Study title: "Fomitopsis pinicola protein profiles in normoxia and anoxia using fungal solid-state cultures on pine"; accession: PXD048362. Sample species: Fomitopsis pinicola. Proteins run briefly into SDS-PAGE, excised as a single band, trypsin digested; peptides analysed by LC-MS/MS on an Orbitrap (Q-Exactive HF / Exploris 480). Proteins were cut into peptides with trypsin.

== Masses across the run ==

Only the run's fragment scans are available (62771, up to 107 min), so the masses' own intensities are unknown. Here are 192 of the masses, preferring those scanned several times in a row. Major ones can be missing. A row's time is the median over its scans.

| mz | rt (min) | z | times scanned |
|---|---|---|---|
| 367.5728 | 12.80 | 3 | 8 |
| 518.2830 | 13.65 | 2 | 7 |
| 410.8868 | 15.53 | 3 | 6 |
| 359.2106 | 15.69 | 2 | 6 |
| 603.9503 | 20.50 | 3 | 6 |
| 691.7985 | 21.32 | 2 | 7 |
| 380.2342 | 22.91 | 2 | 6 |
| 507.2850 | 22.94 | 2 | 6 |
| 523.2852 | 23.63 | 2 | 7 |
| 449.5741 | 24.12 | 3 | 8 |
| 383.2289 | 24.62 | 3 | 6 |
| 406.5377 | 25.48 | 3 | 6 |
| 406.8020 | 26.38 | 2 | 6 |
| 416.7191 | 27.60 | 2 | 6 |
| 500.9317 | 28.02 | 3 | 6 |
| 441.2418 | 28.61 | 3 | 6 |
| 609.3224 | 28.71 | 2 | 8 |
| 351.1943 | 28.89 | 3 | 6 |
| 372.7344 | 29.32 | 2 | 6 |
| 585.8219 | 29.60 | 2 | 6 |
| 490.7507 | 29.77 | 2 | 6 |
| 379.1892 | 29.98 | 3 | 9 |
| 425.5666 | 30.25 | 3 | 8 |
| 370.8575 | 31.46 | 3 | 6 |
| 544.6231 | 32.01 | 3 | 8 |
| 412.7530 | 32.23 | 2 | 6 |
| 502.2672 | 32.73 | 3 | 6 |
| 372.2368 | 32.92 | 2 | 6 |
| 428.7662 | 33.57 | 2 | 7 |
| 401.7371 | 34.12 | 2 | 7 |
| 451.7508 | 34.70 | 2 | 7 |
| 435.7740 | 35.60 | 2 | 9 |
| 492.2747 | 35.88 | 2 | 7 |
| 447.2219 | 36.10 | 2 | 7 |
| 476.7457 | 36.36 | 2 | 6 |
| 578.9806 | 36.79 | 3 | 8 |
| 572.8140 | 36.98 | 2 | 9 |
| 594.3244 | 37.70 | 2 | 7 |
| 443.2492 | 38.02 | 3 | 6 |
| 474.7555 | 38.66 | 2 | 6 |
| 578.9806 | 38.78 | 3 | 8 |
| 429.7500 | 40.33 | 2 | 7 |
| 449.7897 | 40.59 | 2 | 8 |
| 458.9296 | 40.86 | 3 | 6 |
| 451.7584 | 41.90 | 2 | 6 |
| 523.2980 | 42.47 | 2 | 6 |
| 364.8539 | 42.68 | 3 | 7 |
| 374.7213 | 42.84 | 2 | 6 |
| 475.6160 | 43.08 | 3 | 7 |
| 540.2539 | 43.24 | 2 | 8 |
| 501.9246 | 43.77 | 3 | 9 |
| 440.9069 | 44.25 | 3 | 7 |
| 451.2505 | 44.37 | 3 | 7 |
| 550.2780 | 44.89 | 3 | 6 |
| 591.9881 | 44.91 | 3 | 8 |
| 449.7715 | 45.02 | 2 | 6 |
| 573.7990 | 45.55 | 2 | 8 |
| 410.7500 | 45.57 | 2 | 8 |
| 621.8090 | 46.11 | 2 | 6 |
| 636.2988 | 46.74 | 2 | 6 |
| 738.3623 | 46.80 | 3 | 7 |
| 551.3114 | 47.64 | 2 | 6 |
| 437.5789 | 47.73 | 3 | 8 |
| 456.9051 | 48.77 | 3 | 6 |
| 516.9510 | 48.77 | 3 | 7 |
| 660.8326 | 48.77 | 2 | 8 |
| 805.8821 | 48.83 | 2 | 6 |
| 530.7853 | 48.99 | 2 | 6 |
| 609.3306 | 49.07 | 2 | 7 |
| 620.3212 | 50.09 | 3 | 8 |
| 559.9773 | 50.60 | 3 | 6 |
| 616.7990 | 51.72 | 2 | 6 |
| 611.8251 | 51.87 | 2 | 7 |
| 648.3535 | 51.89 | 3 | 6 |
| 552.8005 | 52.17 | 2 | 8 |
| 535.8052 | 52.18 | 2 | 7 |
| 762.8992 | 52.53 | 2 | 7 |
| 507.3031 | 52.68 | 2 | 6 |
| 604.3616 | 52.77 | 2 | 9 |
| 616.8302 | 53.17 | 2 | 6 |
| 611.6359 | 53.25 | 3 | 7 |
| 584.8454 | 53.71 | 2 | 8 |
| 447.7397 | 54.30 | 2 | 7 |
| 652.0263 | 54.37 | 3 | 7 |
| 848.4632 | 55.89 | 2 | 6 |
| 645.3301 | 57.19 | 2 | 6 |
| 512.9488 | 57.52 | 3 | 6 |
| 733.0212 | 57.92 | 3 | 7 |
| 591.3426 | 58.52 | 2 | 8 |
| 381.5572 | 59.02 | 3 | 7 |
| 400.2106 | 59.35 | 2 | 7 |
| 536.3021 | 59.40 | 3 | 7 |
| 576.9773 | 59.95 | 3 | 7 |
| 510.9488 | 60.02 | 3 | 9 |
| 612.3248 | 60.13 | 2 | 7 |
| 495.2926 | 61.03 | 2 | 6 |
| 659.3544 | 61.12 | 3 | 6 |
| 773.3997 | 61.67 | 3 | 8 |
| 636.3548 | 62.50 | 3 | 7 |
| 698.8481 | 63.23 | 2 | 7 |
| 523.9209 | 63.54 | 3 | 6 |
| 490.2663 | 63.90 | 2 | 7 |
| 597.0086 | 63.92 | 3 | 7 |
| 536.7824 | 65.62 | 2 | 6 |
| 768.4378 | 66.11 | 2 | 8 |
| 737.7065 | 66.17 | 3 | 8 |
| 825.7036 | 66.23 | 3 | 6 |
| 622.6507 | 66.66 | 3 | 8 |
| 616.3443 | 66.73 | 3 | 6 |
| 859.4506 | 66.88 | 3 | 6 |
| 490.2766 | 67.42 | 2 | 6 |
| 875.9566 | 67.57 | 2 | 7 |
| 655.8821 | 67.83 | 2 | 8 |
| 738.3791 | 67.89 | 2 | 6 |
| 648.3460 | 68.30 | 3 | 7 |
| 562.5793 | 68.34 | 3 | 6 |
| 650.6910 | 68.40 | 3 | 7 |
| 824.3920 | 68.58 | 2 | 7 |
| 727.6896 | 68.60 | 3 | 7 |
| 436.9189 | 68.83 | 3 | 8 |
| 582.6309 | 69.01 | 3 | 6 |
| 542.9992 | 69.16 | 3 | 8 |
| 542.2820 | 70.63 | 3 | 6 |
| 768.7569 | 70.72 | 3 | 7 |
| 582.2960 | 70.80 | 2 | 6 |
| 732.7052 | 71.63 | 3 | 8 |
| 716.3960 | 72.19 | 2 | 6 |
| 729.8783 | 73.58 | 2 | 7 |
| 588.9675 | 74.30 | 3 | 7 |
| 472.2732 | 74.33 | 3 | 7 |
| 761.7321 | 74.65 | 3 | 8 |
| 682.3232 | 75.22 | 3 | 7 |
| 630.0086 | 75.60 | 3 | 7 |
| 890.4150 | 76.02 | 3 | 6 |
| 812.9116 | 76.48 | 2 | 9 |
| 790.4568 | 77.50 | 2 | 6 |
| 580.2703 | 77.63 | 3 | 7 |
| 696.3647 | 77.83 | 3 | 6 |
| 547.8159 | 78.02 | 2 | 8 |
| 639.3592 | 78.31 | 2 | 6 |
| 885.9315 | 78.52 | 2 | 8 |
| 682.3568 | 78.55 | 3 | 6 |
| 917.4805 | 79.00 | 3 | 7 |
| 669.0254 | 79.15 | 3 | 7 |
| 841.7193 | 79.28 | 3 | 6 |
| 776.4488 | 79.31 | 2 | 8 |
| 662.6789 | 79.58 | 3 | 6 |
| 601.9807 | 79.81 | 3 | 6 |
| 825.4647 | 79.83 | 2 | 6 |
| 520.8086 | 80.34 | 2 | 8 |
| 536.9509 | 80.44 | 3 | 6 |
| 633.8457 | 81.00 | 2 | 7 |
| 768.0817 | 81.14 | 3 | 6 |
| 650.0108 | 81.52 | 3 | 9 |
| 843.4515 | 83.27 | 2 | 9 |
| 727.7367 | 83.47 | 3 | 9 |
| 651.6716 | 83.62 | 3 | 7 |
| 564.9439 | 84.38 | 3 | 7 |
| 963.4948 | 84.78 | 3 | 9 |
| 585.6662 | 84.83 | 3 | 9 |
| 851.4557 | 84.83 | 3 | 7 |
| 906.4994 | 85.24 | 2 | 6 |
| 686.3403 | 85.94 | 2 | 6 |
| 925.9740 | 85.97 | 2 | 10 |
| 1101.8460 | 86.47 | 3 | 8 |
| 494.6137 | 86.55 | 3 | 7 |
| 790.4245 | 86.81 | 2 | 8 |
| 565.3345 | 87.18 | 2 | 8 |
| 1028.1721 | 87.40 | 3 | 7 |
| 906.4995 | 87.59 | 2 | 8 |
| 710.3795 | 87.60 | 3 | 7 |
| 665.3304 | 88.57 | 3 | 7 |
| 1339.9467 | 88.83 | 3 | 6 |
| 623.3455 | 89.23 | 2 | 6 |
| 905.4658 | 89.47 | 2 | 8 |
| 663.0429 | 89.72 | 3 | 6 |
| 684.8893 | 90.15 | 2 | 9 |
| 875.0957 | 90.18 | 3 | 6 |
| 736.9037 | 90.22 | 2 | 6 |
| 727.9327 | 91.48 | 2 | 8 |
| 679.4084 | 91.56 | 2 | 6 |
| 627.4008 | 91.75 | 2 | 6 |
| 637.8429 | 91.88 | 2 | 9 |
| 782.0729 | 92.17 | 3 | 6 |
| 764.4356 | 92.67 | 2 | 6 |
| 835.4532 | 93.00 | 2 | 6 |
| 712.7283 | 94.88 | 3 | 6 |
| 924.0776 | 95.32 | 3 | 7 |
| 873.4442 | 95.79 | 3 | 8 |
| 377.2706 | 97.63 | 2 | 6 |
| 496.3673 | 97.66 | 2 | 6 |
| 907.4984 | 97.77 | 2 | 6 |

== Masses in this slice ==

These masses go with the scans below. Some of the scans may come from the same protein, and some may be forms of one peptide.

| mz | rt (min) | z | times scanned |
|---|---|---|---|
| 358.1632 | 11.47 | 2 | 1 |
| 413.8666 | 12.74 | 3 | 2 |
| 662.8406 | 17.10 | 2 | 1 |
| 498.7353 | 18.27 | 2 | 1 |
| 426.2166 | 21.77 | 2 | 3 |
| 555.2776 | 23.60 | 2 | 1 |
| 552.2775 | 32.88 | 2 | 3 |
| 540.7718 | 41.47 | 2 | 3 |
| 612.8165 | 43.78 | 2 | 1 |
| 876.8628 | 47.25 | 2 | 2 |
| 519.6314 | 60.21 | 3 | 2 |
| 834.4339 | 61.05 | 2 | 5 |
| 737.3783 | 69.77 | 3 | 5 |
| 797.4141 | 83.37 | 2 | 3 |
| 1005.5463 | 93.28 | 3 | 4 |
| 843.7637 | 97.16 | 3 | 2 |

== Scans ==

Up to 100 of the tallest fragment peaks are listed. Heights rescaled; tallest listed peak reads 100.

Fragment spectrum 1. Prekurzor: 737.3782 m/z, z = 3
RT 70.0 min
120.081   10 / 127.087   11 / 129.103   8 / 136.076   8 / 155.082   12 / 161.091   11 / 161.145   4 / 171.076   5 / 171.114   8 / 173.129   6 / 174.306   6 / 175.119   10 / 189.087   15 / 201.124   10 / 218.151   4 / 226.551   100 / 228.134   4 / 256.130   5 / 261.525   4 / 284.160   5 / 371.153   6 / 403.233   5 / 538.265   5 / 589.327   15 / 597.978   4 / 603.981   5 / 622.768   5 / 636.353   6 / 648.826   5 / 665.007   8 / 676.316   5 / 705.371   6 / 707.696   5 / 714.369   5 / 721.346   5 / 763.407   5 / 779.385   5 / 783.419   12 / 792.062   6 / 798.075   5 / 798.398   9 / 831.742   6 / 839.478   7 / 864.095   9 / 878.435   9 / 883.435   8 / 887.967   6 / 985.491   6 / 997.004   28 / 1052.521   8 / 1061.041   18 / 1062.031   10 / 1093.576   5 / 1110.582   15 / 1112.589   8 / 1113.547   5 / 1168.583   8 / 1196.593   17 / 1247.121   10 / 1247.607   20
Likeliest peptide: DLTAHFVSNIDGTHIAETLR
Assignment confidence: highly likely
Protein: Glucose-6-phosphate isomerase (FOMPIDRAFT_1033695, S8F3E9, Fomitopsis schrenkii)
Interpreted peaks:
120.081 → Imm-F
175.119 → y1
201.124 → a2
538.265 → b5
589.327 → y5
705.371 → y13-17(2+)
763.407 → y14(2+)
839.478 → y7
985.491 → b9
1112.589 → y10

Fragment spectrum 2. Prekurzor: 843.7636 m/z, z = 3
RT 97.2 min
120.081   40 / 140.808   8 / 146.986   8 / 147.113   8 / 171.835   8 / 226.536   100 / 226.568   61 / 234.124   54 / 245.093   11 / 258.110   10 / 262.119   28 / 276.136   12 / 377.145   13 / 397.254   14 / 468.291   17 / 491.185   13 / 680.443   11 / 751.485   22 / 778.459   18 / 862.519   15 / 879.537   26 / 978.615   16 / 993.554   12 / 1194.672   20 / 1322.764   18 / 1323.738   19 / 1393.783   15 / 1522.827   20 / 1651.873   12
Likeliest peptide: NFNDFQIQEAGASEVQAVLAHIK
Assignment confidence: almost certain
Protein: Glucose-6-phosphate isomerase (FOMPIDRAFT_1033695, S8F3E9, Fomitopsis schrenkii)
Interpreted peaks:
120.081 → Imm-F
147.113 → y1
234.124 → a2
245.093 → b2-17
258.110 → int QE
262.119 → b2
276.136 → int FQ
377.145 → int FND
397.254 → y3
468.291 → y4
491.185 → b4
680.443 → y6
751.485 → y7
862.519 → y8-17
879.537 → y8
978.615 → y9
1194.672 → y11
1322.764 → y13
1393.783 → y14
1522.827 → y15

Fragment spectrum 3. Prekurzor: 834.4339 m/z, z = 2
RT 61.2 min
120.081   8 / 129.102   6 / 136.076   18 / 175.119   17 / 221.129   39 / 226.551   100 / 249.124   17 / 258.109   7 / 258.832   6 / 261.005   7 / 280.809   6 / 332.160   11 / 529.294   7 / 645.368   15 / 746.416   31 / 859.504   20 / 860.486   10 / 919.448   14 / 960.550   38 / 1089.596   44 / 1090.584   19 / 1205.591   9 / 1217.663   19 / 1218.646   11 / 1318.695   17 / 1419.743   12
Likeliest peptide: TFTTQETITNAITAR
Assignment confidence: almost certain
Protein: Glucose-6-phosphate isomerase (FOMPIDRAFT_1033695, S8F3E9, Fomitopsis schrenkii)
Interpreted peaks:
120.081 → Imm-F
175.119 → y1
221.129 → a2
249.124 → b2
258.109 → int QE
332.160 → b3-18
645.368 → y6
746.416 → y7
859.504 → y8
960.550 → y9
1089.596 → y10
1217.663 → y11
1318.695 → y12
1419.743 → y13

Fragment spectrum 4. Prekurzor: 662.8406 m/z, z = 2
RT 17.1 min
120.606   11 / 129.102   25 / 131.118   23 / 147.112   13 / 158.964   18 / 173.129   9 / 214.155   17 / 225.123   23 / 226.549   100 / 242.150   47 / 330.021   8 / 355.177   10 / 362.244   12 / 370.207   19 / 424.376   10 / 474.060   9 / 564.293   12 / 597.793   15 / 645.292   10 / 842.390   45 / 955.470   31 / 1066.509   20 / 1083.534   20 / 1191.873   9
Likeliest peptide: LQQIYDSDKSK
Assignment confidence: almost certain
Protein: Glucose-6-phosphate isomerase (FOMPIDRAFT_1033695, S8F3E9, Fomitopsis schrenkii)
Interpreted peaks:
129.102 → y1-18
147.112 → y1
214.155 → a2
225.123 → b2-17
242.150 → b2
362.244 → y3
370.207 → b3
564.293 → y5
597.793 → y10-17(2+)
842.390 → y7
955.470 → y8
1066.509 → y9-17
1083.534 → y9

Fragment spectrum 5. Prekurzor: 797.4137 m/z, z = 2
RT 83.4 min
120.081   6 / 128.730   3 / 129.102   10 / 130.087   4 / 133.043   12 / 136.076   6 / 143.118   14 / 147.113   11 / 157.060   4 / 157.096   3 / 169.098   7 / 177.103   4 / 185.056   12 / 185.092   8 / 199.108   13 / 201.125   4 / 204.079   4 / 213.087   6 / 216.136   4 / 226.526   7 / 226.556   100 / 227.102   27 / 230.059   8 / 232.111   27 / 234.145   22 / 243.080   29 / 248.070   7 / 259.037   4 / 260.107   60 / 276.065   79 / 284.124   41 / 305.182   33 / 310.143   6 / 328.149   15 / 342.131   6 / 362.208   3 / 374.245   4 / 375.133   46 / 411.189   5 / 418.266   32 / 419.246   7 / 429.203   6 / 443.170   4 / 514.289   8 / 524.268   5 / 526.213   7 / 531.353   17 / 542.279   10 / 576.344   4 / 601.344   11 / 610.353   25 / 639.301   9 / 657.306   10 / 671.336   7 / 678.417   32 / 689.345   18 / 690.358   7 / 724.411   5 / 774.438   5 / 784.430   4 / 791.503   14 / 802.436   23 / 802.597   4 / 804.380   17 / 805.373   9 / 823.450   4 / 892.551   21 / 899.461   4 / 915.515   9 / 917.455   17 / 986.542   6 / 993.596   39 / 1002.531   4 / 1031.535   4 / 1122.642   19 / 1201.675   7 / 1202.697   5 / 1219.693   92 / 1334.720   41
Likeliest peptide: VC[Carbamidomethyl]DPETTLFIIASK
Assignment confidence: almost certain
Protein: Glucose-6-phosphate isomerase (FOMPIDRAFT_1033695, S8F3E9, Fomitopsis schrenkii)
Interpreted peaks:
120.081 → Imm-F
129.102 → y1-18
130.087 → y1-17
133.043 → Imm-C(cam)
147.113 → y1
185.092 → int DP-28
199.108 → int PE-28
213.087 → int DP
216.136 → y2-18
227.102 → int PE
232.111 → a2
234.145 → y2
248.070 → int C[Carbamidomethyl]D-28
260.107 → b2
276.065 → int C[Carbamidomethyl]D
305.182 → y3
310.143 → int PET-18
328.149 → int PET
342.131 → int DPE
362.208 → int TLF
374.245 → int LFI
375.133 → b3
418.266 → y4
531.353 → y5
542.279 → int PETTL
601.344 → y11-18(2+)
610.353 → y11(2+)
678.417 → y6
791.503 → y7
892.551 → y8
993.596 → y9
1122.642 → y10
1201.675 → y11-18
1219.693 → y11
1334.720 → y12

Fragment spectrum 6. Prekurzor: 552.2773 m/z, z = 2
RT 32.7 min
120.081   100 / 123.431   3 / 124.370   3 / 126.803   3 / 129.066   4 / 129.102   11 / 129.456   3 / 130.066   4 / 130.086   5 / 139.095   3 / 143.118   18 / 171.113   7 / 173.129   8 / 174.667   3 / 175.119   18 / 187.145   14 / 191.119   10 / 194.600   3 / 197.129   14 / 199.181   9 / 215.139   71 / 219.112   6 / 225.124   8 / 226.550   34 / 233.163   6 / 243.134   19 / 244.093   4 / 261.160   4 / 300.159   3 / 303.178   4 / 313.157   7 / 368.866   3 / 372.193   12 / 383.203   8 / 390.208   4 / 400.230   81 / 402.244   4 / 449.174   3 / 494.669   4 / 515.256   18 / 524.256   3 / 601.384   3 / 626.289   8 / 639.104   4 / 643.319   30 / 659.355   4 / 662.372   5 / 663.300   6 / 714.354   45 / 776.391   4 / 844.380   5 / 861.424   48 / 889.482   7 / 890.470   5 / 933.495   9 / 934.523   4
Likeliest peptide: ELFAQDPQR
Assignment confidence: almost certain
Protein: Glucose-6-phosphate isomerase (FOMPIDRAFT_1033695, S8F3E9, Fomitopsis schrenkii)
Interpreted peaks:
120.081 → Imm-F
175.119 → y1
191.119 → int FA-28
215.139 → a2
219.112 → int FA
225.124 → b2-18
233.163 → int LF-28
243.134 → b2
244.093 → int QD
261.160 → int LF
303.178 → y2
313.157 → y5-18(2+)
372.193 → b3-18
383.203 → y3-17
390.208 → b3
400.230 → y3
515.256 → y4
626.289 → y5-17
643.319 → y5
714.354 → y6
861.424 → y7

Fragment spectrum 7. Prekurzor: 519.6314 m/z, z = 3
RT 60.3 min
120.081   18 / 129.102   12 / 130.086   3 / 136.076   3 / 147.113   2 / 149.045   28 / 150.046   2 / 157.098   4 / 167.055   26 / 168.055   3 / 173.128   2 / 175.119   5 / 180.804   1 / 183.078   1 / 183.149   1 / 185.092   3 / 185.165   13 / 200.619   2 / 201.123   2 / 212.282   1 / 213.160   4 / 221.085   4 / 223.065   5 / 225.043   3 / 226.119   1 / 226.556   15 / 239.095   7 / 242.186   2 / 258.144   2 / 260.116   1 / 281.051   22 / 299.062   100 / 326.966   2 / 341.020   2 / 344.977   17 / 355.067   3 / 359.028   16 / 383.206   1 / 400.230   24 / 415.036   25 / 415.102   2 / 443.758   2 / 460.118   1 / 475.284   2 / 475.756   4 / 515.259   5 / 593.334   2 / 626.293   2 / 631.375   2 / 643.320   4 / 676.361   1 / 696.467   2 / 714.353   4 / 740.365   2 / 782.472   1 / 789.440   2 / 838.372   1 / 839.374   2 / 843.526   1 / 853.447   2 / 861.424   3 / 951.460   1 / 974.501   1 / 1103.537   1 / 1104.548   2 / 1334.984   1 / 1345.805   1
Compared with scan 6, the neutral mass is about 453.33 Da heavier. Recurring here: scan 6's y1, y3, y4, y5, y6 and y7. Moved by the same mass: that scan's b2 to 696.467 (b6 here), b3 to 843.526 (b7 here).
Likeliest peptide: LVLKELFAQDPQR
Assignment confidence: almost certain
Protein: Glucose-6-phosphate isomerase (FOMPIDRAFT_1033695, S8F3E9, Fomitopsis schrenkii)
Interpreted peaks:
120.081 → Imm-F
175.119 → y1
185.165 → a2
200.619 → y3(2+)
213.160 → b2
383.206 → y3-17
400.230 → y3
515.259 → y4
626.293 → y5-17
643.320 → y5
696.467 → b6
714.353 → y6
843.526 → b7
861.424 → y7
974.501 → y8
1103.537 → y9

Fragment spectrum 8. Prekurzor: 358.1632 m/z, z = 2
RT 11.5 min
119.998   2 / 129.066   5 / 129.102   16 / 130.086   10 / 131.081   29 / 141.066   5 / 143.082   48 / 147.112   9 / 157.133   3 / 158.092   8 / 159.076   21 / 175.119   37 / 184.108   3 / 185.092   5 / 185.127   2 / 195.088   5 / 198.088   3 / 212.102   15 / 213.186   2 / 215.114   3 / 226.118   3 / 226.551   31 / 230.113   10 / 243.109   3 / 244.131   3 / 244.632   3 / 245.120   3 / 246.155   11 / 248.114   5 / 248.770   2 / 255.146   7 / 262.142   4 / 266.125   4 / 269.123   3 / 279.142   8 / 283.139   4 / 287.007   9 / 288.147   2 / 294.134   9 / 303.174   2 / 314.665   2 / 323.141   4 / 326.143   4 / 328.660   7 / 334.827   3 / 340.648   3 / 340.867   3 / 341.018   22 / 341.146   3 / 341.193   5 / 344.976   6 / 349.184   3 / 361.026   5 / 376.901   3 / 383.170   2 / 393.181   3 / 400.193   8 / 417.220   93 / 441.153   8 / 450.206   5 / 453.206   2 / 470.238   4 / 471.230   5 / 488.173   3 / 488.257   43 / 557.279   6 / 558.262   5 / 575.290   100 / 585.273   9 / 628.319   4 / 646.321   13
Likeliest peptide: GAHGMDK
Assignment confidence: more likely than not
Protein: Glucose-6-phosphate isomerase (FOMPIDRAFT_1033695, S8F3E9, Fomitopsis schrenkii), if the peptide is right
Interpreted peaks:
129.066 → b2
129.102 → y1-18
130.086 → y1-17
147.112 → y1
244.131 → y2-18
248.114 → b3-18
262.142 → y2
266.125 → b3
294.134 → y5(2+)
323.141 → b4
393.181 → y3
450.206 → y4

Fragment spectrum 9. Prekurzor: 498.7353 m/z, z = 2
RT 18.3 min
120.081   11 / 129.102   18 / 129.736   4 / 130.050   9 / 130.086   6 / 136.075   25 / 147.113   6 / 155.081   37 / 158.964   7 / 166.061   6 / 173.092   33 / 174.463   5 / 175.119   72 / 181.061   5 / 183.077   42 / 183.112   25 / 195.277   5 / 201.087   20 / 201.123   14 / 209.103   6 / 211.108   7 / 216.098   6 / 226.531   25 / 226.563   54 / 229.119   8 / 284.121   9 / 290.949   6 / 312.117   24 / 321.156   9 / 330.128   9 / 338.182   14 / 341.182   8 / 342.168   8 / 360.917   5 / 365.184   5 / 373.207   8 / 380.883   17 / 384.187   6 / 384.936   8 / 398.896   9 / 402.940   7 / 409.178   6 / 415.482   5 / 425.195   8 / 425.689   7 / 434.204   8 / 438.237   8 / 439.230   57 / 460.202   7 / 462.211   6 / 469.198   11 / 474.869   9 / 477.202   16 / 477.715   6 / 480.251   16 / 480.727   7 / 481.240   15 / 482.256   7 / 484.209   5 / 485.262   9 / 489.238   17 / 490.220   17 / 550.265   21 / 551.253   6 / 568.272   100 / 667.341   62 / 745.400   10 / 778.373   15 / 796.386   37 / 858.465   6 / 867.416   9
Likeliest peptide: EAEVETYR
Assignment confidence: almost certain
Protein: Glucose-6-phosphate isomerase (FOMPIDRAFT_1033695, S8F3E9, Fomitopsis schrenkii)
Interpreted peaks:
136.075 → Imm-Y
173.092 → a2
175.119 → y1
183.077 → b2-18
201.087 → b2
201.123 → int EV-28
211.108 → int EV-18
229.119 → int EV
312.117 → b3-18
321.156 → y2-17
330.128 → b3
338.182 → y2
439.230 → y3
490.220 → parent-17(2+)
550.265 → y4-18
568.272 → y4
667.341 → y5
778.373 → y6-18
796.386 → y6
867.416 → y7

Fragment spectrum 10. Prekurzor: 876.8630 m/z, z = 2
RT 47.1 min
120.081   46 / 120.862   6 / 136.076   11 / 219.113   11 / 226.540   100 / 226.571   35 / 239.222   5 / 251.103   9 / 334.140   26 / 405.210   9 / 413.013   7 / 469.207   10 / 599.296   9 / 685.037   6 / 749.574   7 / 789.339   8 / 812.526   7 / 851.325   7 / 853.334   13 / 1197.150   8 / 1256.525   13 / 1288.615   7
Likeliest peptide: FADYFQQGDM[Oxidation]ESNGK
Assignment confidence: highly likely
Protein: Glucose-6-phosphate isomerase (FOMPIDRAFT_1033695, S8F3E9, Fomitopsis schrenkii)
Interpreted peaks:
120.081 → Imm-F
136.076 → Imm-Y
219.113 → b2
334.140 → b3
405.210 → y4
789.339 → y8-64
853.334 → y8
1256.525 → y11

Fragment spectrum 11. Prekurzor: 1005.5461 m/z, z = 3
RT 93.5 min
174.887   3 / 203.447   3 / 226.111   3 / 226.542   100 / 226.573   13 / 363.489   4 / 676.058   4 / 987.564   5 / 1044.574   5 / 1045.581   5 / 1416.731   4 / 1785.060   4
Likeliest peptide: GYTGKPINTIVNIGIGGSDLGPVMVTEALK
Assignment confidence: about even
Protein: Glucose-6-phosphate isomerase (FOMPIDRAFT_1033695, S8F3E9, Fomitopsis schrenkii), if the peptide is right
Interpreted peaks:
987.564 → y9
1044.574 → y10
1045.581 → b10
1416.731 → y14

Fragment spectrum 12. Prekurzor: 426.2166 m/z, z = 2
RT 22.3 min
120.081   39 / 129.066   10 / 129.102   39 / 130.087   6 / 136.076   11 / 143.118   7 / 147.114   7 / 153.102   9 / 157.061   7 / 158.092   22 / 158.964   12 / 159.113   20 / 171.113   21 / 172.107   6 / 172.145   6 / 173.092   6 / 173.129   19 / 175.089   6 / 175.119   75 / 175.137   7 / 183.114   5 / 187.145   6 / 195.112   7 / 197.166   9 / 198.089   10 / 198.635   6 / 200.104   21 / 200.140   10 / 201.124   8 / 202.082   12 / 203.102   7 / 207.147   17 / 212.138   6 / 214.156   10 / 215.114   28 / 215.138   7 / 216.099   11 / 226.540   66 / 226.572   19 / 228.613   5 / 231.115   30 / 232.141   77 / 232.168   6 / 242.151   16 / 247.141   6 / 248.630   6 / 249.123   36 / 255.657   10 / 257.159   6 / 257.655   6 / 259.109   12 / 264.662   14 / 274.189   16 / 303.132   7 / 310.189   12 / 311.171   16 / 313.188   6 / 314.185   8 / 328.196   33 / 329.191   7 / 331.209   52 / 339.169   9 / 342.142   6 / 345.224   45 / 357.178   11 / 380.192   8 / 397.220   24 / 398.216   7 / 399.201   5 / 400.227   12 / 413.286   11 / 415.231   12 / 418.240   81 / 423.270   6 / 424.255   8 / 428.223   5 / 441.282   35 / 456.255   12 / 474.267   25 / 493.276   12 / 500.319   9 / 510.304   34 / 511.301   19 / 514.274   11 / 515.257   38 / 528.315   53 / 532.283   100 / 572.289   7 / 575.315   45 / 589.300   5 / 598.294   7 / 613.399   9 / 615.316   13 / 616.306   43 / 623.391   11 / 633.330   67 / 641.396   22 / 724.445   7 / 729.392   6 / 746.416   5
Likeliest peptide: EFTEAVR
Assignment confidence: almost certain
Protein: Glucose-6-phosphate isomerase (FOMPIDRAFT_1033695, S8F3E9, Fomitopsis schrenkii)
Interpreted peaks:
120.081 → Imm-F
158.092 → y1-17
175.119 → y1
249.123 → a2
257.159 → y2-17
259.109 → b2-18
274.189 → y2
328.196 → y3-17
345.224 → y3
456.255 → y4-18
474.267 → y4
575.315 → y5
Probable second peptide in the scan: KAQISITNSVGR [z=3] - b2 200.140, y2 232.141, y3 331.209, y4 418.240, b4 441.282, b5 528.315, y5 532.283, y6 633.330, b6 641.396, y7 746.416

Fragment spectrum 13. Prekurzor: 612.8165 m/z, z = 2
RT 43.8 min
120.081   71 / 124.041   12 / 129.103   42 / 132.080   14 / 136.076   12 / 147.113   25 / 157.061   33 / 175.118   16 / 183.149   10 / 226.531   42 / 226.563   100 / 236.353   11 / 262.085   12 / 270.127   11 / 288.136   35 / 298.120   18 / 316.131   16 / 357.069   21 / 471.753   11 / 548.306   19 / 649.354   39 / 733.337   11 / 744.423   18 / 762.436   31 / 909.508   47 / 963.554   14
Likeliest peptide: EWFLTSAKDK
Assignment confidence: almost certain
Protein: Glucose-6-phosphate isomerase (FOMPIDRAFT_1033695, S8F3E9, Fomitopsis schrenkii)
Interpreted peaks:
120.081 → Imm-F
129.103 → y1-18
147.113 → y1
288.136 → a2
298.120 → b2-18
316.131 → b2
548.306 → y5
649.354 → y6
744.423 → y7-18
762.436 → y7
909.508 → y8

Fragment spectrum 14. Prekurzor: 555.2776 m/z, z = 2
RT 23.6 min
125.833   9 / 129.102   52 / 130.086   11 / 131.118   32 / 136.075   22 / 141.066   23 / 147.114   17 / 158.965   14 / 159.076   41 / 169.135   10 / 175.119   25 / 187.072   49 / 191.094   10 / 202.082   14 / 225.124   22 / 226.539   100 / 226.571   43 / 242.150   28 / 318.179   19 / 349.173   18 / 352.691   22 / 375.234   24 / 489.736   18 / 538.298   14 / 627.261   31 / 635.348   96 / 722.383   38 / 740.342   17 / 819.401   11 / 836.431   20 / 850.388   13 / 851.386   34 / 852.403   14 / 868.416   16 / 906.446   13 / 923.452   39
Relative to scan 4, the neutral mass is about 215.13 Da lighter. Recurring here: that scan's b2 and y1. Shifted by that mass: that scan's y5 to 349.173 (y3 here), y7 to 627.261 (y5 here), y8 to 740.342 (y6 here), y9 to 868.416 (y7 here).
Likeliest peptide: LQQIYDSDK
Assignment confidence: almost certain
Protein: Glucose-6-phosphate isomerase (FOMPIDRAFT_1033695, S8F3E9, Fomitopsis schrenkii)
Interpreted peaks:
129.102 → y1-18
130.086 → y1-17
136.075 → Imm-Y
147.114 → y1
225.124 → b2-17
242.150 → b2
349.173 → y3
489.736 → y8-18(2+)
627.261 → y5
740.342 → y6
850.388 → y7-18
851.386 → y7-17
868.416 → y7
Probable second peptide in the scan: GESNSPYSIR [z=2] - y1 175.119, b2 187.072, y3 375.234, y4 538.298, y5 635.348, y6 722.383, y7 836.431

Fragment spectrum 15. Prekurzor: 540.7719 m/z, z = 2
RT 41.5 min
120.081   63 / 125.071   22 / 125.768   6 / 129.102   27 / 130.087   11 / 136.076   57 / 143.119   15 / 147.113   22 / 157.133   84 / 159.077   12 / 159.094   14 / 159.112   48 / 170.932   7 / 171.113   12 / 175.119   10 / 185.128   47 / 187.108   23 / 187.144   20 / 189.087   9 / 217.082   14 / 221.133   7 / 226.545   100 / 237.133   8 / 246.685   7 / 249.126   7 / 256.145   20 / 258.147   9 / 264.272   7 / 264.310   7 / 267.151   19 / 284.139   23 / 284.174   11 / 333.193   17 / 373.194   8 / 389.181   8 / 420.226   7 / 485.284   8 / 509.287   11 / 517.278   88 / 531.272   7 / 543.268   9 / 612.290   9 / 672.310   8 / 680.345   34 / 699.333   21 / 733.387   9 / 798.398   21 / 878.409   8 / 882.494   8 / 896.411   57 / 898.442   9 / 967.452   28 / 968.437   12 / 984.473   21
Likeliest peptide: LASEYPSWK
Assignment confidence: almost certain
Protein: Glucose-6-phosphate isomerase (FOMPIDRAFT_1033695, S8F3E9, Fomitopsis schrenkii)
Interpreted peaks:
129.102 → y1-18
130.087 → y1-17
136.076 → Imm-Y
147.113 → y1
157.133 → a2
159.077 → int AS
159.094 → Imm-W
185.128 → b2
189.087 → int SE-28
217.082 → int SE
333.193 → y2
420.226 → y3
517.278 → y4
680.345 → y5
878.409 → y7-18
896.411 → y7
967.452 → y8

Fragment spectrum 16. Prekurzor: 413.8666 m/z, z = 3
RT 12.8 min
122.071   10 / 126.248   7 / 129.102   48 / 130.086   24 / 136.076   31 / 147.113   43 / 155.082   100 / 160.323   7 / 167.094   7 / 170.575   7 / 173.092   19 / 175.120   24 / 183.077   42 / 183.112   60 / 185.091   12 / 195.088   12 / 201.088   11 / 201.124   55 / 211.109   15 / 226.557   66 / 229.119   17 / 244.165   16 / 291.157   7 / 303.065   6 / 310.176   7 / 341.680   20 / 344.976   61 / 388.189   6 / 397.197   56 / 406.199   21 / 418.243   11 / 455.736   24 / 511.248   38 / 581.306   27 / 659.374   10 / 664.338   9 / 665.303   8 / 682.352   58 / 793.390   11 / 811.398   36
Relative to scan 9, the neutral mass is about 243.12 Da heavier. Recurring here: scan 9's b2. Shifted by that mass: that scan's y1 to 418.243 (y3 here), y2 to 581.306 (y4 here), y3 to 682.352 (y5 here), y4 to 811.398 (y6 here).
Likeliest peptide: EAEVETYRDK
Assignment confidence: almost certain
Protein: Glucose-6-phosphate isomerase (FOMPIDRAFT_1033695, S8F3E9, Fomitopsis schrenkii)
Interpreted peaks:
129.102 → y1-18
130.086 → y1-17
136.076 → Imm-Y
147.113 → y1
173.092 → a2
183.077 → b2-18
201.088 → b2
201.124 → int EV-28
211.109 → int EV-18
229.119 → int EV
291.157 → y4(2+)
341.680 → y5(2+)
397.197 → y6-18(2+)
406.199 → y6(2+)
418.243 → y3
455.736 → y7(2+)
511.248 → y8-18(2+)
581.306 → y4
664.338 → y5-18
682.352 → y5
793.390 → y6-18
811.398 → y6

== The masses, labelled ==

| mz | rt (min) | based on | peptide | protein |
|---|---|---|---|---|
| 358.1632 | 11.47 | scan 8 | GAHGMDK (uncertain) | Glucose-6-phosphate isomerase (S8F3E9), if the peptide is right |
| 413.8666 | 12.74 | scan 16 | EAEVETYRDK | Glucose-6-phosphate isomerase (S8F3E9) |
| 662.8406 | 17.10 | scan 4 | LQQIYDSDKSK | Glucose-6-phosphate isomerase (S8F3E9) |
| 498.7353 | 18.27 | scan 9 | EAEVETYR | Glucose-6-phosphate isomerase (S8F3E9) |
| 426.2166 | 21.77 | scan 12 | EFTEAVR | Glucose-6-phosphate isomerase (S8F3E9) |
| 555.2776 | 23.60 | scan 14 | LQQIYDSDK | Glucose-6-phosphate isomerase (S8F3E9) |
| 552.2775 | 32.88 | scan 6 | ELFAQDPQR | Glucose-6-phosphate isomerase (S8F3E9) |
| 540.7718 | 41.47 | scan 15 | LASEYPSWK | Glucose-6-phosphate isomerase (S8F3E9) |
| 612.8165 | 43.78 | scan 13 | EWFLTSAKDK | Glucose-6-phosphate isomerase (S8F3E9) |
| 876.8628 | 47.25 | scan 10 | FADYFQQGDM[Oxidation]ESNGK | Glucose-6-phosphate isomerase (S8F3E9) |
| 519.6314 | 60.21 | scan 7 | LVLKELFAQDPQR | Glucose-6-phosphate isomerase (S8F3E9) |
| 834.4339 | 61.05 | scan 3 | TFTTQETITNAITAR | Glucose-6-phosphate isomerase (S8F3E9) |
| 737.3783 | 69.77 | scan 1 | DLTAHFVSNIDGTHIAETLR | Glucose-6-phosphate isomerase (S8F3E9) |
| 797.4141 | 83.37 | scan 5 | VC[Carbamidomethyl]DPETTLFIIASK | Glucose-6-phosphate isomerase (S8F3E9) |
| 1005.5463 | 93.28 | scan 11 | GYTGKPINTIVNIGIGGSDLGPVMVTEALK (uncertain) | Glucose-6-phosphate isomerase (S8F3E9), if the peptide is right |
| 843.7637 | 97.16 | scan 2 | NFNDFQIQEAGASEVQAVLAHIK | Glucose-6-phosphate isomerase (S8F3E9) |

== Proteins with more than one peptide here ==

- Scans 1, 2, 3, 4, 5, 6, 7, 9, 10, 12, 13, 14, 15 and 16: 14 peptides of Glucose-6-phosphate isomerase (FOMPIDRAFT_1033695, S8F3E9, Fomitopsis schrenkii). These scans cover residues 5-13, 15-38, 79-88, 110-139, 180-238 and 350-364 of its 552 residues. Scans 8 and 11 may belong here too.